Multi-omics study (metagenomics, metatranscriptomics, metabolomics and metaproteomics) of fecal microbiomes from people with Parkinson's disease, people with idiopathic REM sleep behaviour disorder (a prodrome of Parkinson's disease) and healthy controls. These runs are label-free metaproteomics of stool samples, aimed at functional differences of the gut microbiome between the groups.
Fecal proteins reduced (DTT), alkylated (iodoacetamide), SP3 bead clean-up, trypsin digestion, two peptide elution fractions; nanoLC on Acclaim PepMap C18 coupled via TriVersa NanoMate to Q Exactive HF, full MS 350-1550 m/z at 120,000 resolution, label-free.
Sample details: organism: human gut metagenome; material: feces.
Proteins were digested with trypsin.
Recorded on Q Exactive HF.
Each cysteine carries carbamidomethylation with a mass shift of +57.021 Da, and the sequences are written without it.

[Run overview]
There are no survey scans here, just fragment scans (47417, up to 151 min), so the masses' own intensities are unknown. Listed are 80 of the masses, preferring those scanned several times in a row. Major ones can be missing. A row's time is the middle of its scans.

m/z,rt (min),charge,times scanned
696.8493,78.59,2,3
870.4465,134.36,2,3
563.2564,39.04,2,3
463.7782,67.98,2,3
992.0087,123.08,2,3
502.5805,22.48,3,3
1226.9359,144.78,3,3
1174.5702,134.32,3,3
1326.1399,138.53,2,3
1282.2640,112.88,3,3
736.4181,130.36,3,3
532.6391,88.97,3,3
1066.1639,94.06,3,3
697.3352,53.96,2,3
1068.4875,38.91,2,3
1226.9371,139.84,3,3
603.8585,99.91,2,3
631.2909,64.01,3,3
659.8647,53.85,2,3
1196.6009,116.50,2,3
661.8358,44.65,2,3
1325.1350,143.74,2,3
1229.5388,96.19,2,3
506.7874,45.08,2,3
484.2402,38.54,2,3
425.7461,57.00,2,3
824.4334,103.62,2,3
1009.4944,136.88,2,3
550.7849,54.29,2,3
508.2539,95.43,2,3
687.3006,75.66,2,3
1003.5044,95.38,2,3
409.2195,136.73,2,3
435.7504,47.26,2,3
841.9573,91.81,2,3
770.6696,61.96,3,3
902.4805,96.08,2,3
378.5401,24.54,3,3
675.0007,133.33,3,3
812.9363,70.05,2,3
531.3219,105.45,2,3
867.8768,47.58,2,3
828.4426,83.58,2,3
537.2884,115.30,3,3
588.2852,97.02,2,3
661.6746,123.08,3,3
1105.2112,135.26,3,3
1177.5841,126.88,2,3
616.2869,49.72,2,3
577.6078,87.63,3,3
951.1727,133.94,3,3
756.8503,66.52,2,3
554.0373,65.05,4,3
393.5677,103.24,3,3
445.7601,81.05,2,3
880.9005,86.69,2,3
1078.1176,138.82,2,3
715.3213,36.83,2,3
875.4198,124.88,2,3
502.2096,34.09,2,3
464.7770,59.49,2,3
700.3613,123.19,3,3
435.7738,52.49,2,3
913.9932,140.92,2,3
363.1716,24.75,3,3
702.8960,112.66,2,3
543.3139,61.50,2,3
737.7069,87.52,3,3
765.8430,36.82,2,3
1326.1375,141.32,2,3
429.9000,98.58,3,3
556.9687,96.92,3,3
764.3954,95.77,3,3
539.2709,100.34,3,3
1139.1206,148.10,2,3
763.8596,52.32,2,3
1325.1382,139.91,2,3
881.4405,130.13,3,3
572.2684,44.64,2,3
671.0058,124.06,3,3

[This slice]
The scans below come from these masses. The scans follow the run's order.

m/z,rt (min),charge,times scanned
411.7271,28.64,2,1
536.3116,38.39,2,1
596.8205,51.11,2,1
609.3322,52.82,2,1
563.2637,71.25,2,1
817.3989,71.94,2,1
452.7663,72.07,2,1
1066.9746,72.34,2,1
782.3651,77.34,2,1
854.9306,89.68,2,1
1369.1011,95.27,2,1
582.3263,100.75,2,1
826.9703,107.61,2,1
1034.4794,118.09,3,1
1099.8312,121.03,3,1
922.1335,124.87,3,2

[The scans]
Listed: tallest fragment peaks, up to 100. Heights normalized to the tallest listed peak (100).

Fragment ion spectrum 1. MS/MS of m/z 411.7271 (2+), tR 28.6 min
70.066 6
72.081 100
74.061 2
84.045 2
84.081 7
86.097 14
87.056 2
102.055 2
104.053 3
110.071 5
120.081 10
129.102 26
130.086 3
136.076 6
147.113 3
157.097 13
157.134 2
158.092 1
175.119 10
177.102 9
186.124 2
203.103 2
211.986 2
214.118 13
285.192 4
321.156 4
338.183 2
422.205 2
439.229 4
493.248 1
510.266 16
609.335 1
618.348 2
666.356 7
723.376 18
Assigned peaks:
  175.119 y1
  338.183 y2
  439.229 y3
  510.266 y4
  609.335 y5
  666.356 y6
  723.376 y7
  157.097 b2
  214.118 b3
  158.092 y1-NH3
  321.156 y2-NH3
  422.205 y3-NH3
  129.102 a2
  186.124 a3
  72.081 imm(V)
  74.061 imm(T)
  136.076 imm(Y)
Putative peptide: VGGVATYR - 0.99

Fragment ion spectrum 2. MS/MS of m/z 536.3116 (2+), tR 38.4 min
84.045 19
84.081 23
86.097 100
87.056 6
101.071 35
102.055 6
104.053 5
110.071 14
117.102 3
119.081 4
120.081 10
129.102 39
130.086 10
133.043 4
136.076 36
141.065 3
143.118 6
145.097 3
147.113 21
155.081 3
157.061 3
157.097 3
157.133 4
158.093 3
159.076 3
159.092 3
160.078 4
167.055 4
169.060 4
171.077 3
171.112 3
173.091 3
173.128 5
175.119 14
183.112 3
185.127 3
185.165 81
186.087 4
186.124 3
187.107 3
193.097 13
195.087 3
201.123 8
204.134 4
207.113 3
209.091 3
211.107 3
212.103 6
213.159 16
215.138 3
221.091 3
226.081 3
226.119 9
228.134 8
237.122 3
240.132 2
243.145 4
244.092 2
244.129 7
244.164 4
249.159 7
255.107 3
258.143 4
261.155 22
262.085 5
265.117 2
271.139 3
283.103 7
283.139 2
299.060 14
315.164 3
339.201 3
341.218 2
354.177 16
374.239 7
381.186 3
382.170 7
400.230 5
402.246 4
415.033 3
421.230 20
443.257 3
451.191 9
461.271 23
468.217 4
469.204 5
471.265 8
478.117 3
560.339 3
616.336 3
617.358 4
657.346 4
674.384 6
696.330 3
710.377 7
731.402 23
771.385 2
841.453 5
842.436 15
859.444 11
Assigned peaks:
  147.113 y1
  261.155 y2
  374.239 y3
  461.271 y4
  560.339 y5
  617.358 y6
  674.384 y7
  731.402 y8
  213.159 b2
  341.218 b3
  129.102 y1-H2O
  130.086 y1-NH3
  243.145 y2-H2O
  244.129 y2-NH3
  443.257 y4-H2O
  841.453 y9-H2O
  842.436 y9-NH3
  421.230 y9-H2O 2+
  185.165 a2
  157.097 int. GV
  158.093 int. QG-CO
  173.128 int. SL-CO
  183.112 int. SL-H2O
  186.087 int. QG
  187.107 int. VS
  201.123 int. SL
  228.134 int. VQ
  271.139 int. GGGV
  315.164 int. SLN
  84.045 imm(Q-NH3)
  84.081 imm(K-NH3)
  86.097 imm(L/I)
  87.056 imm(N)
  101.071 imm(Q)
Putative peptide: LVQGGGVSLNK - 0.99

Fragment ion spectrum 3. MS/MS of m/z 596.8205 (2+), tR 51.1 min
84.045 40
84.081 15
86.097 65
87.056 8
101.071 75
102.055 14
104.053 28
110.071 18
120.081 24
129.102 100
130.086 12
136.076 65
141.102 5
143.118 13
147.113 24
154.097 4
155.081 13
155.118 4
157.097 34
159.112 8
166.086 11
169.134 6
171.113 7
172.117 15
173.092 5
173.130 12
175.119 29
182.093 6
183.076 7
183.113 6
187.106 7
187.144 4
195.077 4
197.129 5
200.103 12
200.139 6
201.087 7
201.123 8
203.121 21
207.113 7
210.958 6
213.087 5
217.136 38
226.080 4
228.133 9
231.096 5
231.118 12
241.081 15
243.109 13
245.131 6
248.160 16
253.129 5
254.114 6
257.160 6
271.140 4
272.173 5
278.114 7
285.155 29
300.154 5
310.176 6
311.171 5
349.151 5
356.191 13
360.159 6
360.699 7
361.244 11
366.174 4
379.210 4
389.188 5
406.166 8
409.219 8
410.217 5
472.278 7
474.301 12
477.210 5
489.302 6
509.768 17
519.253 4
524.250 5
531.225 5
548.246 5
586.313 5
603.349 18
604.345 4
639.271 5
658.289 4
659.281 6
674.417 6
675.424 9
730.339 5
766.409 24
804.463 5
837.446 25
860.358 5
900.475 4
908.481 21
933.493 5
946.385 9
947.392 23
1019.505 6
Assigned peaks:
  147.113 y1
  489.302 y5
  603.349 y6
  837.446 y8
  908.481 y9
  171.113 b2
  285.155 b3
  356.191 b4
  129.102 y1-H2O
  130.086 y1-NH3
  200.139 y2-H2O
  201.123 y2-NH3
  472.278 y5-NH3
  586.313 y6-NH3
  410.217 y8-H2O 2+
  143.118 a2
  257.160 a3
  243.109 int. GNA
  349.151 int. FSN
  84.081 imm(K-NH3)
  86.097 imm(L/I)
  87.056 imm(N)
  120.081 imm(F)
Putative peptide: IGNAFSNSALAK - 0.85 or something unlisted - 0.15

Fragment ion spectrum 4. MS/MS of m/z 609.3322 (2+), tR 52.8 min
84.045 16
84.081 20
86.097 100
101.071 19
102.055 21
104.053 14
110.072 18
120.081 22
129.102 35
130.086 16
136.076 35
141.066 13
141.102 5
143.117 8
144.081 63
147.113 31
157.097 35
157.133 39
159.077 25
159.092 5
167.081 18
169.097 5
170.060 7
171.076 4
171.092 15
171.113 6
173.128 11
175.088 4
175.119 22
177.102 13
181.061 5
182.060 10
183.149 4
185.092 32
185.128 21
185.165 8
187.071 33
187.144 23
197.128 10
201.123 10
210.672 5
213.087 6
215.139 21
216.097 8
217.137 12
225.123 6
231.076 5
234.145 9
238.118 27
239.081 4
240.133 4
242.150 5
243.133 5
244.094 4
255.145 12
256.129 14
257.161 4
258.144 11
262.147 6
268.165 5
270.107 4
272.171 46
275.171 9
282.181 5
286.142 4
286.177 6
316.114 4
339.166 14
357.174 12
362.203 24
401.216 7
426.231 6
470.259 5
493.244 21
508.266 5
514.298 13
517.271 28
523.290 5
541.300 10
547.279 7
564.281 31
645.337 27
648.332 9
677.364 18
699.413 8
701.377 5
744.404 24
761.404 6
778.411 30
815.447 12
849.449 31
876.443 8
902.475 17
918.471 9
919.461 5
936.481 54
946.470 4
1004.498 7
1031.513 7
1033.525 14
Assigned peaks:
  147.113 y1
  275.171 y2
  362.203 y3
  493.244 y4
  564.281 y5
  677.364 y6
  778.411 y7
  849.449 y8
  936.481 y9
  1033.525 y10
  517.271 y10 2+
  185.128 b2
  282.181 b3
  541.300 b6
  129.102 y1-H2O
  130.086 y1-NH3
  257.161 y2-H2O
  258.144 y2-NH3
  918.471 y9-H2O
  919.461 y9-NH3
  508.266 y10-H2O 2+
  523.290 b6-H2O
  157.133 a2
  238.118 int. APS-H2O
  256.129 int. APS
  268.165 int. ATL-H2O
  286.177 int. ATL
  357.174 int. PSAT
  470.259 int. PSATL
  84.045 imm(Q-NH3)
  84.081 imm(K-NH3)
  86.097 imm(L/I)
  101.071 imm(Q)
  104.053 imm(M)
Putative peptide: LAPSATLAMSQK - 0.99

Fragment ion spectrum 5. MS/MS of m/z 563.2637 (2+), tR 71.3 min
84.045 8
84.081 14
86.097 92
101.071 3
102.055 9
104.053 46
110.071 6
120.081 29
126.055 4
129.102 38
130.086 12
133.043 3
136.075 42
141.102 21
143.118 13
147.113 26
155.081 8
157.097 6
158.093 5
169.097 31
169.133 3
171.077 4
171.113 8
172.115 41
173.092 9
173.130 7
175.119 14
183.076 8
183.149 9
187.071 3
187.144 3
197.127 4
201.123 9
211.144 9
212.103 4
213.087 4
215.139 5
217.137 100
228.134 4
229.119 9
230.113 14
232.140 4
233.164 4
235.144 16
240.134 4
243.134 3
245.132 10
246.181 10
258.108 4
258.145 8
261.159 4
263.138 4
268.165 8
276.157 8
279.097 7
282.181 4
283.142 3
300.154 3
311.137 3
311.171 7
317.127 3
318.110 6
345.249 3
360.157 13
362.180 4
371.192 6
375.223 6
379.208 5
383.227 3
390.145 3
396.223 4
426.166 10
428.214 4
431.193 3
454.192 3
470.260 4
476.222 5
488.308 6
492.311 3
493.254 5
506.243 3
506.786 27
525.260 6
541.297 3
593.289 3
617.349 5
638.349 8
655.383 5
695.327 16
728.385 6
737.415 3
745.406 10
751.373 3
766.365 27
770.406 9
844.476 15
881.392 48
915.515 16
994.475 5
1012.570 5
Assigned peaks:
  175.119 y1
  232.140 y2
  379.208 y3
  493.254 y4
  695.327 y6
  766.365 y7
  881.392 y8
  994.475 y9
  245.132 b2
  360.157 b3
  431.193 b4
  158.093 y1-NH3
  362.180 y3-NH3
  476.222 y4-NH3
  217.137 a2
  300.154 int. IDA
  317.127 int. MAN
  318.110 int. DAM
  86.097 imm(L/I)
  104.053 imm(M)
  120.081 imm(F)
Putative peptide: MIDAMANFGR - 0.99
Probable second peptide in the scan: IPAVQELVEK, 2+, precursor 563.33. Ions: y1 147.113, b2 211.144, y2 276.157, b3 282.181, y3 375.223, y4 488.308, y5 617.349, b6 638.349, y6 745.406, y7 844.476, y8 915.515, y9 1012.570

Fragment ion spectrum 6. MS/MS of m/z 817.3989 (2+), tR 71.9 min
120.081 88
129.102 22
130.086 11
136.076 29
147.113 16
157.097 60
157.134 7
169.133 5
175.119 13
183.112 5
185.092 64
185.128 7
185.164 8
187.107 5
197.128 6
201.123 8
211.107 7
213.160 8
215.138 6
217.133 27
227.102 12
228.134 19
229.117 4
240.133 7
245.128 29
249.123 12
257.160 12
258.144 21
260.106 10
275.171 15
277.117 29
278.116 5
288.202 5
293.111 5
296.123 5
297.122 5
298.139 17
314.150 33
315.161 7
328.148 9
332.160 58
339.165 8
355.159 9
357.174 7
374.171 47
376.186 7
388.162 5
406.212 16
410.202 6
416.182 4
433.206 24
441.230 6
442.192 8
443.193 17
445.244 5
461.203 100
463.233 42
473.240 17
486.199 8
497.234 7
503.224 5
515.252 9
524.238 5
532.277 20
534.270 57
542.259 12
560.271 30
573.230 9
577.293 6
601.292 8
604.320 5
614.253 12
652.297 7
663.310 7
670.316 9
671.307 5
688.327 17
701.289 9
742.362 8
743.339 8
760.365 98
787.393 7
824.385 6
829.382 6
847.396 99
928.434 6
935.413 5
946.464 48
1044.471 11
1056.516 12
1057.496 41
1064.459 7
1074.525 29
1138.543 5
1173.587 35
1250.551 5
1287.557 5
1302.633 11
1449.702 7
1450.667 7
Assigned peaks:
  147.113 y1
  275.171 y2
  406.212 y3
  463.233 y4
  534.270 y5
  847.396 y8
  946.464 y9
  1074.525 y10
  1173.587 y11
  1302.633 y12
  1449.702 y13
  185.092 b2
  332.160 b3
  461.203 b4
  560.271 b5
  688.327 b6
  787.393 b7
  129.102 y1-H2O
  130.086 y1-NH3
  257.160 y2-H2O
  258.144 y2-NH3
  829.382 y8-H2O
  1056.516 y10-H2O
  1057.496 y10-NH3
  314.150 b3-H2O
  443.193 b4-H2O
  542.259 b5-H2O
  670.316 b6-H2O
  671.307 b6-NH3
  157.097 a2
  433.206 a4
  532.277 a5
  201.123 int. EV-CO
  211.107 int. EV-H2O
  217.133 int. PF-CO
  228.134 int. VQ
  229.117 int. EV
  245.128 int. PF
  249.123 int. FE-CO
  260.106 int. MQ
  277.117 int. FE
  328.148 int. P[Oxidation]E[Methyl]A
  339.165 int. EVQ-H2O
  357.174 int. EVQ
  374.171 int. PFE
  376.186 int. FEV
  388.162 int. AGMQ
  473.240 int. PFEV
  120.081 imm(F)
Putative peptide: SPFEVQVGP[Oxidation]E[Methyl]AGMQK - 0.90

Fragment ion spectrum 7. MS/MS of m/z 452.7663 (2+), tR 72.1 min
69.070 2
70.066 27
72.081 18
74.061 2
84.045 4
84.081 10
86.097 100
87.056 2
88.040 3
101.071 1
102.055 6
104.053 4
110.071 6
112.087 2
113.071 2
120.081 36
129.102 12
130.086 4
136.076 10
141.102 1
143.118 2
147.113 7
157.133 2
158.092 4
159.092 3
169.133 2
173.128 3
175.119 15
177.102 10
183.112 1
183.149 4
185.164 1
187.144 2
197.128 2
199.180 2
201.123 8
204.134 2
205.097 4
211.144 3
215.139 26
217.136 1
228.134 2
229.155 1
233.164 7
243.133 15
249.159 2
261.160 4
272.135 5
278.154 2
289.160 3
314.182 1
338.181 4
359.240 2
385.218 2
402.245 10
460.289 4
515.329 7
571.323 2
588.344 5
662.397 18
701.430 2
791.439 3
Assigned peaks:
  175.119 y1
  289.160 y2
  402.245 y3
  515.329 y4
  662.397 y5
  791.439 y6
  243.133 b2
  158.092 y1-NH3
  272.135 y2-NH3
  385.218 y3-NH3
  215.139 a2
  228.134 int. IN
  233.164 int. FI-CO
  261.160 int. FI
  84.045 imm(E-H2O)
  86.097 imm(L/I)
  87.056 imm(N)
  102.055 imm(E)
  112.087 imm(R-NH3)
  120.081 imm(F)
Putative peptide: LEFIINR - 0.95

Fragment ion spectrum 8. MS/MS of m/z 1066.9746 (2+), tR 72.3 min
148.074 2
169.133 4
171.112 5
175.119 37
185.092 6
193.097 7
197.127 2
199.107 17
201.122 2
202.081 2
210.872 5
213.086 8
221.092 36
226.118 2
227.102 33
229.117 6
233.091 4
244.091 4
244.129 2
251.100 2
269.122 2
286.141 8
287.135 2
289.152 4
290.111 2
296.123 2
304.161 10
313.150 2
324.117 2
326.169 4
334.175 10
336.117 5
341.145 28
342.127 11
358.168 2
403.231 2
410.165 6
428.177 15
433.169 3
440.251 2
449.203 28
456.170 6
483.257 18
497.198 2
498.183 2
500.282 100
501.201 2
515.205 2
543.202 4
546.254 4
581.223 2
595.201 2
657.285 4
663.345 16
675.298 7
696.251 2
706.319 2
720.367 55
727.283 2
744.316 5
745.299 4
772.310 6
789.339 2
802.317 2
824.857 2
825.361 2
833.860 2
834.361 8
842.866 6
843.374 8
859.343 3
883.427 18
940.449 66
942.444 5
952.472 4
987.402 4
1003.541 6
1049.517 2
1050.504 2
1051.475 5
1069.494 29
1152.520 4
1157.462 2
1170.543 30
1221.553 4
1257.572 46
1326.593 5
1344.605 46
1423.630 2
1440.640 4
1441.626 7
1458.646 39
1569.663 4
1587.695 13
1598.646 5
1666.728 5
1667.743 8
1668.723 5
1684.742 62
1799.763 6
Assigned peaks:
  175.119 y1
  304.161 y2
  403.231 y3
  500.282 y4
  663.345 y5
  720.367 y6
  883.427 y7
  940.449 y8
  1069.494 y9
  1170.543 y10
  1257.572 y11
  1344.605 y12
  1458.646 y13
  1587.695 y14
  1684.742 y15
  1799.763 y16
  221.092 b2
  334.175 b3
  449.203 b4
  546.254 b5
  675.298 b6
  789.339 b7
  287.135 y2-NH3
  483.257 y4-NH3
  1051.475 y9-H2O
  1326.593 y12-H2O
  1440.640 y13-H2O
  1441.626 y13-NH3
  1666.728 y15-H2O
  834.361 y15-NH3 2+
  657.285 b6-H2O
  772.310 b7-NH3
  859.343 b8-NH3
  193.097 a2
  169.133 int. PV-CO
  171.112 int. GL
  185.092 int. DP-CO
  197.127 int. PV
  199.107 int. PE-CO
  201.122 int. LD-CO
  202.081 int. NS
  213.086 int. DP
  227.102 int. PE
  229.117 int. LD
  244.091 int. EN
  286.141 int. GLD
  324.117 int. DPE-H2O
  326.169 int. LDP
  341.145 int. PEN
  342.127 int. DPE
  428.177 int. PENS
  456.170 int. DPEN
  515.205 int. PENSS
  1667.743 y15-H2O 13C
Putative peptide: YGLDPENSSTEGYGYPVER - 0.99

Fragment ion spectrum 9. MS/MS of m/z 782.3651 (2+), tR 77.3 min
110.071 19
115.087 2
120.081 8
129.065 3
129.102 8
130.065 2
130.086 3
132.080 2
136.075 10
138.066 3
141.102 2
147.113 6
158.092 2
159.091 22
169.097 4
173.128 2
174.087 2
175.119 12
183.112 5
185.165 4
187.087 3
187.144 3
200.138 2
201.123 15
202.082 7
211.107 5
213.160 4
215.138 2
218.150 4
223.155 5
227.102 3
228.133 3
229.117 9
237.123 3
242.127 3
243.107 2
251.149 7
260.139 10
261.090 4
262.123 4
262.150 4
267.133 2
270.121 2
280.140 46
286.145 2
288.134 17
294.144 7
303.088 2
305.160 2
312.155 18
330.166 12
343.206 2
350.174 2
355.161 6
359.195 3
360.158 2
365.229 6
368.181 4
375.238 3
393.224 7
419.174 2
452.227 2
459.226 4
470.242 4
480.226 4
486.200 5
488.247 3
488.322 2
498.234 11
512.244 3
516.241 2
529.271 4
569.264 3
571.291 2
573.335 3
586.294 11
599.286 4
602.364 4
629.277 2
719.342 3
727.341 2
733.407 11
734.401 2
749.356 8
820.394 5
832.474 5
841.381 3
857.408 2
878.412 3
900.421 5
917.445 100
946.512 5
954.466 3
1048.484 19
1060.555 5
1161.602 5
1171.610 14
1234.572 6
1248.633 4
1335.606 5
Assigned peaks:
  175.119 y1
  529.271 y4
  586.294 y5
  749.356 y6
  820.394 y7
  917.445 y8
  459.226 y8 2+
  1048.484 y9
  1234.572 y10
  1335.606 y11
  229.117 b2
  330.166 b3
  516.241 b4
  158.092 y1-NH3
  512.244 y4-NH3
  569.264 y5-NH3
  900.421 y8-NH3
  211.107 b2-H2O
  312.155 b3-H2O
  498.234 b4-H2O
  629.277 b5-H2O
  201.123 a2
  488.247 a4
  141.102 int. PA-CO
  169.097 int. PA
  227.102 int. PE
  260.139 int. TW-CO
  270.121 int. TW-H2O
  288.134 int. TW
  355.161 int. PEQ
  419.174 int. TWM
  136.075 imm(Y)
  159.091 imm(W)
Putative peptide: EVTWMPAYGPEQR - 0.99

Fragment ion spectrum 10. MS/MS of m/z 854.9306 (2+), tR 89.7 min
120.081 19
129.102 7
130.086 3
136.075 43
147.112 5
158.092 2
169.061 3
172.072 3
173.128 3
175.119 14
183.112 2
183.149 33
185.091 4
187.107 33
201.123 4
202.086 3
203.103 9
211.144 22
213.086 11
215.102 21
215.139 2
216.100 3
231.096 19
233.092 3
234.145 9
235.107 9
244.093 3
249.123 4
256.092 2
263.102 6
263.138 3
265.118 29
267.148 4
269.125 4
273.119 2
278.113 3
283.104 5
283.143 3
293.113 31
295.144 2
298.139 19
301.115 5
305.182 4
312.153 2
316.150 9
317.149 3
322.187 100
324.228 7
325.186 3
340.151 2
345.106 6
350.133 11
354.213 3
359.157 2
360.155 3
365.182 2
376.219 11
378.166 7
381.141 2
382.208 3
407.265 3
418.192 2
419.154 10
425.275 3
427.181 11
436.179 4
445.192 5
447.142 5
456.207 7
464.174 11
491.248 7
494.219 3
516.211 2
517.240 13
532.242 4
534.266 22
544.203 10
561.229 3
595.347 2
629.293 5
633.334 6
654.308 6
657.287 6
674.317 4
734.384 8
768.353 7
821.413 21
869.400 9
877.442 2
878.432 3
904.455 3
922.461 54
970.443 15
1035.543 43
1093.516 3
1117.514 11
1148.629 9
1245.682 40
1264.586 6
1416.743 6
Assigned peaks:
  175.119 y1
  322.187 y2
  534.266 y4
  633.334 y5
  734.384 y6
  821.413 y7
  922.461 y8
  1035.543 y9
  1148.629 y10
  1245.682 y11
  1416.743 y13
  293.113 b2
  350.133 b3
  464.174 b4
  561.229 b5
  674.317 b6
  158.092 y1-NH3
  517.240 y4-NH3
  904.455 y8-H2O
  544.203 b5-NH3
  657.287 b6-NH3
  265.118 a2
  436.179 a4
  172.072 int. GN
  173.128 int. TV-CO
  183.112 int. TV-H2O
  183.149 int. PI-CO
  185.091 int. PD-CO
  201.123 int. TV
  211.144 int. PI
  213.086 int. PD
  215.139 int. IT
  235.107 int. DF-CO
  263.102 int. DF
  269.125 int. GNP
  283.104 int. EGN-H2O
  301.115 int. EGN
  312.153 int. VPD
  324.228 int. PII
  325.186 int. NPI
  360.155 int. PDF
  382.208 int. GNPI
  425.275 int. PIIT
  120.081 imm(F)
  136.075 imm(Y)
Putative peptide: YEGNPIITSTVPDFR - 0.99

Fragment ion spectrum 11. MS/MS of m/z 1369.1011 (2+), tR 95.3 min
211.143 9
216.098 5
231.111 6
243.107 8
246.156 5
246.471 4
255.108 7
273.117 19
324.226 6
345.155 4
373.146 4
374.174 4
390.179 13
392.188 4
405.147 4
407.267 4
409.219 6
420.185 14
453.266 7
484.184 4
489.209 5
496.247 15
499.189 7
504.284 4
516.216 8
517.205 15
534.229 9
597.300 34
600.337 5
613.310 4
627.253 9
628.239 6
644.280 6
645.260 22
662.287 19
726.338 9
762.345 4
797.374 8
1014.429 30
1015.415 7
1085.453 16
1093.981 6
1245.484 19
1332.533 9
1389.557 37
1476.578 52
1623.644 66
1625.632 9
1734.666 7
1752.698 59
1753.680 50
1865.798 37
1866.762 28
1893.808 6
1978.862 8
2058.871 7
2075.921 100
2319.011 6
Assigned peaks:
  246.156 y2
  409.219 y3
  496.247 y4
  597.300 y5
  726.338 y6
  797.374 y7
  1014.429 y9
  1085.453 y10
  1245.484 y11
  1332.533 y12
  1389.557 y13
  1476.578 y14
  1623.644 y15
  1752.698 y16
  1865.798 y17
  1978.862 y18
  2075.921 y19
  273.117 b3
  420.185 b4
  534.229 b5
  662.287 b6
  392.188 y3-NH3
  1734.666 y16-H2O
  2058.871 y19-NH3
  1093.981 y20-NH3 2+
  255.108 b3-H2O
  516.216 b5-H2O
  517.205 b5-NH3
  644.280 b6-H2O
  645.260 b6-NH3
  211.143 int. PL
  216.098 int. SQ
  243.107 int. NQ
  324.226 int. PLL
  453.266 int. PLLE
  600.337 int. PLLEF
Putative peptide: GSQFNQPLLEFSGSCAGCAETSYAR - 0.99

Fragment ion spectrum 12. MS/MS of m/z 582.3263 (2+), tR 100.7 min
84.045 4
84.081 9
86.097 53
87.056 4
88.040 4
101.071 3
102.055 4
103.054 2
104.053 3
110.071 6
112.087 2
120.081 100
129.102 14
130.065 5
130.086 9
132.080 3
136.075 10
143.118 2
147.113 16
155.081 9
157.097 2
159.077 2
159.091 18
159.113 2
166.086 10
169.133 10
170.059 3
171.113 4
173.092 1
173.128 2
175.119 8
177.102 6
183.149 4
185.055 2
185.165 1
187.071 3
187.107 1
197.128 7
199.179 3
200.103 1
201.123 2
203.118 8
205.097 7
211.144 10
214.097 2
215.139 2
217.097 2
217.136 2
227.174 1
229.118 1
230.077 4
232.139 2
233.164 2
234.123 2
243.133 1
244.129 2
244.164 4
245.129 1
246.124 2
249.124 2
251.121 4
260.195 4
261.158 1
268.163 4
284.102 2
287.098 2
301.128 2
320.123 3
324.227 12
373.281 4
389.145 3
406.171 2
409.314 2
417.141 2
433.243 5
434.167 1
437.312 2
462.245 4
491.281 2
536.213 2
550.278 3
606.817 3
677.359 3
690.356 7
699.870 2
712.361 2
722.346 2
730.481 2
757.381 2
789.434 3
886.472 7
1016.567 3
Assigned peaks:
  147.113 y1
  260.195 y2
  373.281 y3
  730.481 y6
  1016.567 y9
  205.097 b2
  320.123 b3
  434.167 b4
  129.102 y1-H2O
  130.086 y1-NH3
  417.141 b4-NH3
  177.102 a2
  406.171 a4
  183.149 int. PL-CO
  199.179 int. LL-CO
  211.144 int. PL
  227.174 int. LL
  230.077 int. DN
  245.129 int. FP
  287.098 int. GDN
  324.227 int. PLL
  437.312 int. PLLI
  84.081 imm(K-NH3)
  86.097 imm(L/I)
  87.056 imm(N)
  88.040 imm(D)
  120.081 imm(F)
Putative peptide: FGDNFPLLIK - 0.99

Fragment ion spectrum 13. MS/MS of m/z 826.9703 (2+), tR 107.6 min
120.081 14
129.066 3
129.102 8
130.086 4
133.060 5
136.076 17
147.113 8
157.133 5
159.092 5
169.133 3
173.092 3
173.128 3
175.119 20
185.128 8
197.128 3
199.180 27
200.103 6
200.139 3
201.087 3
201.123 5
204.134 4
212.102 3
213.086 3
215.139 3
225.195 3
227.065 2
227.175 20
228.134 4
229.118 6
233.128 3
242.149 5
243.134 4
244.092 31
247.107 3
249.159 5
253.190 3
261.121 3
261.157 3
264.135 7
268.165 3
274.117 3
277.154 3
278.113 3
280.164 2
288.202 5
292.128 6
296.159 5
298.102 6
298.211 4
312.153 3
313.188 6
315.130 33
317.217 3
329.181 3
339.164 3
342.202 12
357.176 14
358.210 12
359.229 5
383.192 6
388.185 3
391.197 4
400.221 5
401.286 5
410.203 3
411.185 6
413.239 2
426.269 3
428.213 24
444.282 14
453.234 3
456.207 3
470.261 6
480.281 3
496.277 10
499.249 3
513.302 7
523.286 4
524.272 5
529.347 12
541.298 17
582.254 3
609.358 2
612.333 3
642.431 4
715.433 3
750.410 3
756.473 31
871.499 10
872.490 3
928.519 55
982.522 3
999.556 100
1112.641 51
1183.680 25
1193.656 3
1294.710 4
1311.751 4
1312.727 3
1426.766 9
Assigned peaks: none
Putative peptide: not identified

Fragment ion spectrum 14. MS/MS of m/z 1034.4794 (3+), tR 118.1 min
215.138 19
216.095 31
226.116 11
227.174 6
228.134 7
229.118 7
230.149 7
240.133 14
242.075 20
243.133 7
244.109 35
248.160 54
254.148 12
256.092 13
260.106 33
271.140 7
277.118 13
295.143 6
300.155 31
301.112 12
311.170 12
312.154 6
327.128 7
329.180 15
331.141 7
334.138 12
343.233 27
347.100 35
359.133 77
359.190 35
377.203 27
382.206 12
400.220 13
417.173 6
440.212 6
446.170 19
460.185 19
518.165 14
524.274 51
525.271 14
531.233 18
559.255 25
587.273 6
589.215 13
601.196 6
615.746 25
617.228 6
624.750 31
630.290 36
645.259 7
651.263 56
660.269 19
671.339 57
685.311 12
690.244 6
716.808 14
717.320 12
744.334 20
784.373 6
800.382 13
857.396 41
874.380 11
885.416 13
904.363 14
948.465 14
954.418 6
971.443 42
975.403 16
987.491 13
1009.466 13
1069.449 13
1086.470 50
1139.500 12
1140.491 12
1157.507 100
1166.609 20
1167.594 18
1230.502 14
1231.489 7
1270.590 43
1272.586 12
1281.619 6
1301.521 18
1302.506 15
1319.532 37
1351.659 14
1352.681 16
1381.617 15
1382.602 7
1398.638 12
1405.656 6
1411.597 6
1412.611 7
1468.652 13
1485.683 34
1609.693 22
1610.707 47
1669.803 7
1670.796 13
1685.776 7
Assigned peaks:
  248.160 y2
  377.203 y3
  524.274 y4
  671.339 y5
  800.382 y6
  857.396 y7
  971.443 y8
  1086.470 y9
  1157.507 y10
  1270.590 y11
  1398.638 y12
  1485.683 y13
  1669.803 y15
  260.106 b2
  331.141 b3
  446.170 b4
  559.255 b5
  630.290 b6
  744.334 b7
  904.363 b8
  975.403 b9
  1319.532 b13
  230.149 y2-H2O
  359.190 y3-H2O
  954.418 y8-NH3
  1069.449 y9-NH3
  1139.500 y10-H2O
  1140.491 y10-NH3
  1381.617 y12-NH3
  1468.652 y13-NH3
  1301.521 b13-H2O
  1302.506 b13-NH3
  229.118 int. DL
  277.118 int. EF
  295.143 int. FF
  300.155 int. ADL
  301.112 int. ADN
  311.170 int. LSQ-H2O
  329.180 int. LSQ
  334.138 int. GEF
  347.100 int. CAD
  400.220 int. ALSQ
  460.185 int. CADL
  1670.796 y15 13C
Putative peptide: VCADLANCAGDTAIALSQIADNGEFFETK - 0.99

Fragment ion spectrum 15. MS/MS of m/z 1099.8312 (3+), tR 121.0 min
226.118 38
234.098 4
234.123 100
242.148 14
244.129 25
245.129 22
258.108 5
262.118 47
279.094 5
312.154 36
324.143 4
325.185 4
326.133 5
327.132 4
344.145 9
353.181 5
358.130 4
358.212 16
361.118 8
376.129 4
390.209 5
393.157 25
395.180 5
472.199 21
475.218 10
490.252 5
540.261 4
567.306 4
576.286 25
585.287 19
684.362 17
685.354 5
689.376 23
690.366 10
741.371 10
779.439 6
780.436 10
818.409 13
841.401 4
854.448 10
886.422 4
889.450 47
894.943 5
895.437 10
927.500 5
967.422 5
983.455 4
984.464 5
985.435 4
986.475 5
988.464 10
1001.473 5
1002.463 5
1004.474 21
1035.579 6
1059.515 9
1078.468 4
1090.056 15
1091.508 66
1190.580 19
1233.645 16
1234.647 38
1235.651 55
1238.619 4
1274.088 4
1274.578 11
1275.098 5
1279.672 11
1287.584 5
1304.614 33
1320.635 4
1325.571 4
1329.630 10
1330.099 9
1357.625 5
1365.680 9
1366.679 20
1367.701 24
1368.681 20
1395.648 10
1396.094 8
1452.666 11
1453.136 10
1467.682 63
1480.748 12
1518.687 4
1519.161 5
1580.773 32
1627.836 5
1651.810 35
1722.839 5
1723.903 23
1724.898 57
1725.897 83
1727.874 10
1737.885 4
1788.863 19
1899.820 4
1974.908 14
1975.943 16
Assigned peaks:
  390.209 y3
  576.286 y4
  689.376 y5
  818.409 y6
  889.450 y7
  1004.474 y8
  1091.508 y9
  1190.580 y10
  1304.614 y11
  1467.682 y12
  1580.773 y13
  1651.810 y14
  1788.863 y15
  894.943 y15 2+
  1974.908 y16
  1274.088 y21 2+
  1395.648 y23 2+
  1452.666 y24 2+
  262.118 b2
  393.157 b3
  986.475 y8-H2O
  1287.584 y11-NH3
  886.422 y15-NH3 2+
  1329.630 y22-NH3 2+
  376.129 b3-NH3
  234.123 a2
  324.143 int. WH
  361.118 int. MND
  395.180 int. WHA
  895.437 y15 2+ 13C
Putative peptide: NFMNDQSNEEIWHAIYNVSDAEIWNTR with an M+1 precursor - 0.98

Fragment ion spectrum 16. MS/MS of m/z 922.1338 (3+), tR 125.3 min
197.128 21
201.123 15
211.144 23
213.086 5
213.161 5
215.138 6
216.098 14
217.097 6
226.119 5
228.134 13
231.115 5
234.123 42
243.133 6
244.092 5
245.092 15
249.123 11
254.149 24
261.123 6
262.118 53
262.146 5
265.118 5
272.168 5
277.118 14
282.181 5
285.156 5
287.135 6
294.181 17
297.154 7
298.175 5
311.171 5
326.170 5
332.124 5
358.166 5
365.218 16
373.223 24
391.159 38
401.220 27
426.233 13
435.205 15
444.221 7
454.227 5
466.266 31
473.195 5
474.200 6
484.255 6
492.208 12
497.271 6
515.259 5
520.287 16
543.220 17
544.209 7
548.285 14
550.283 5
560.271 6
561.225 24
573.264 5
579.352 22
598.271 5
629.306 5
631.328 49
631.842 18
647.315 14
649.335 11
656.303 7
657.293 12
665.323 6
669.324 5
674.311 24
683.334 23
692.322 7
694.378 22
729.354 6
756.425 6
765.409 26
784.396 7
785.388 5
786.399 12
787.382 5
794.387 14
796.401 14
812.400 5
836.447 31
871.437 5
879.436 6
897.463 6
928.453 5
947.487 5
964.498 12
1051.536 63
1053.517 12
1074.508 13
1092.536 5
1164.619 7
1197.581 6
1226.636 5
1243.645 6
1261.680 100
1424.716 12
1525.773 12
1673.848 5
Assigned peaks:
  294.181 y2
  365.218 y3
  466.266 y4
  579.352 y5
  694.378 y6
  765.409 y7
  836.447 y8
  964.498 y9
  1051.536 y10
  1164.619 y11
  1261.680 y12
  1424.716 y13
  1525.773 y14
  262.118 b2
  391.159 b3
  492.208 b4
  692.322 b6
  1092.536 b10
  947.487 y9-NH3
  1243.645 y12-H2O
  245.092 b2-NH3
  474.200 b4-H2O
  561.225 b5-H2O
  674.311 b6-H2O
  928.453 b9-NH3
  1074.508 b10-H2O
  234.123 a2
  197.128 int. PV
  201.123 int. SI
  211.144 int. IP
  215.138 int. IT
  216.098 int. SQ
  249.123 int. FT
  254.149 int. PVG
  261.123 int. YP
  265.118 int. TY
  277.118 int. FE
  287.135 int. SQA
  298.175 int. SIP
  426.233 int. PISQ
  497.271 int. PISQA
  548.285 int. PVGFF
  649.335 int. PVGFFT
Putative peptide: NFETSIPVGFFTYPISQAADITAFK - 0.99

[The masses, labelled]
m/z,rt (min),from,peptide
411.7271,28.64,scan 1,VGGVATYR
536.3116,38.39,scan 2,LVQGGGVSLNK
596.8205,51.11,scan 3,IGNAFSNSALAK
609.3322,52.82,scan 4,LAPSATLAMSQK
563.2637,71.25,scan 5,MIDAMANFGR
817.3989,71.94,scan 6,SPFEVQVGP[Oxidation]E[Methyl]AGMQK
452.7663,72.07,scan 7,LEFIINR
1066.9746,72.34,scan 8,YGLDPENSSTEGYGYPVER
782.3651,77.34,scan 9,EVTWMPAYGPEQR
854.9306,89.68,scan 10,YEGNPIITSTVPDFR
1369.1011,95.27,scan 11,GSQFNQPLLEFSGSCAGCAETSYAR
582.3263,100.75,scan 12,FGDNFPLLIK
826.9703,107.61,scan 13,unknown
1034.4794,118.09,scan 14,VCADLANCAGDTAIALSQIADNGEFFETK
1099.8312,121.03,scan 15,NFMNDQSNEEIWHAIYNVSDAEIWNTR with an M+1 precursor
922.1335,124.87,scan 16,NFETSIPVGFFTYPISQAADITAFK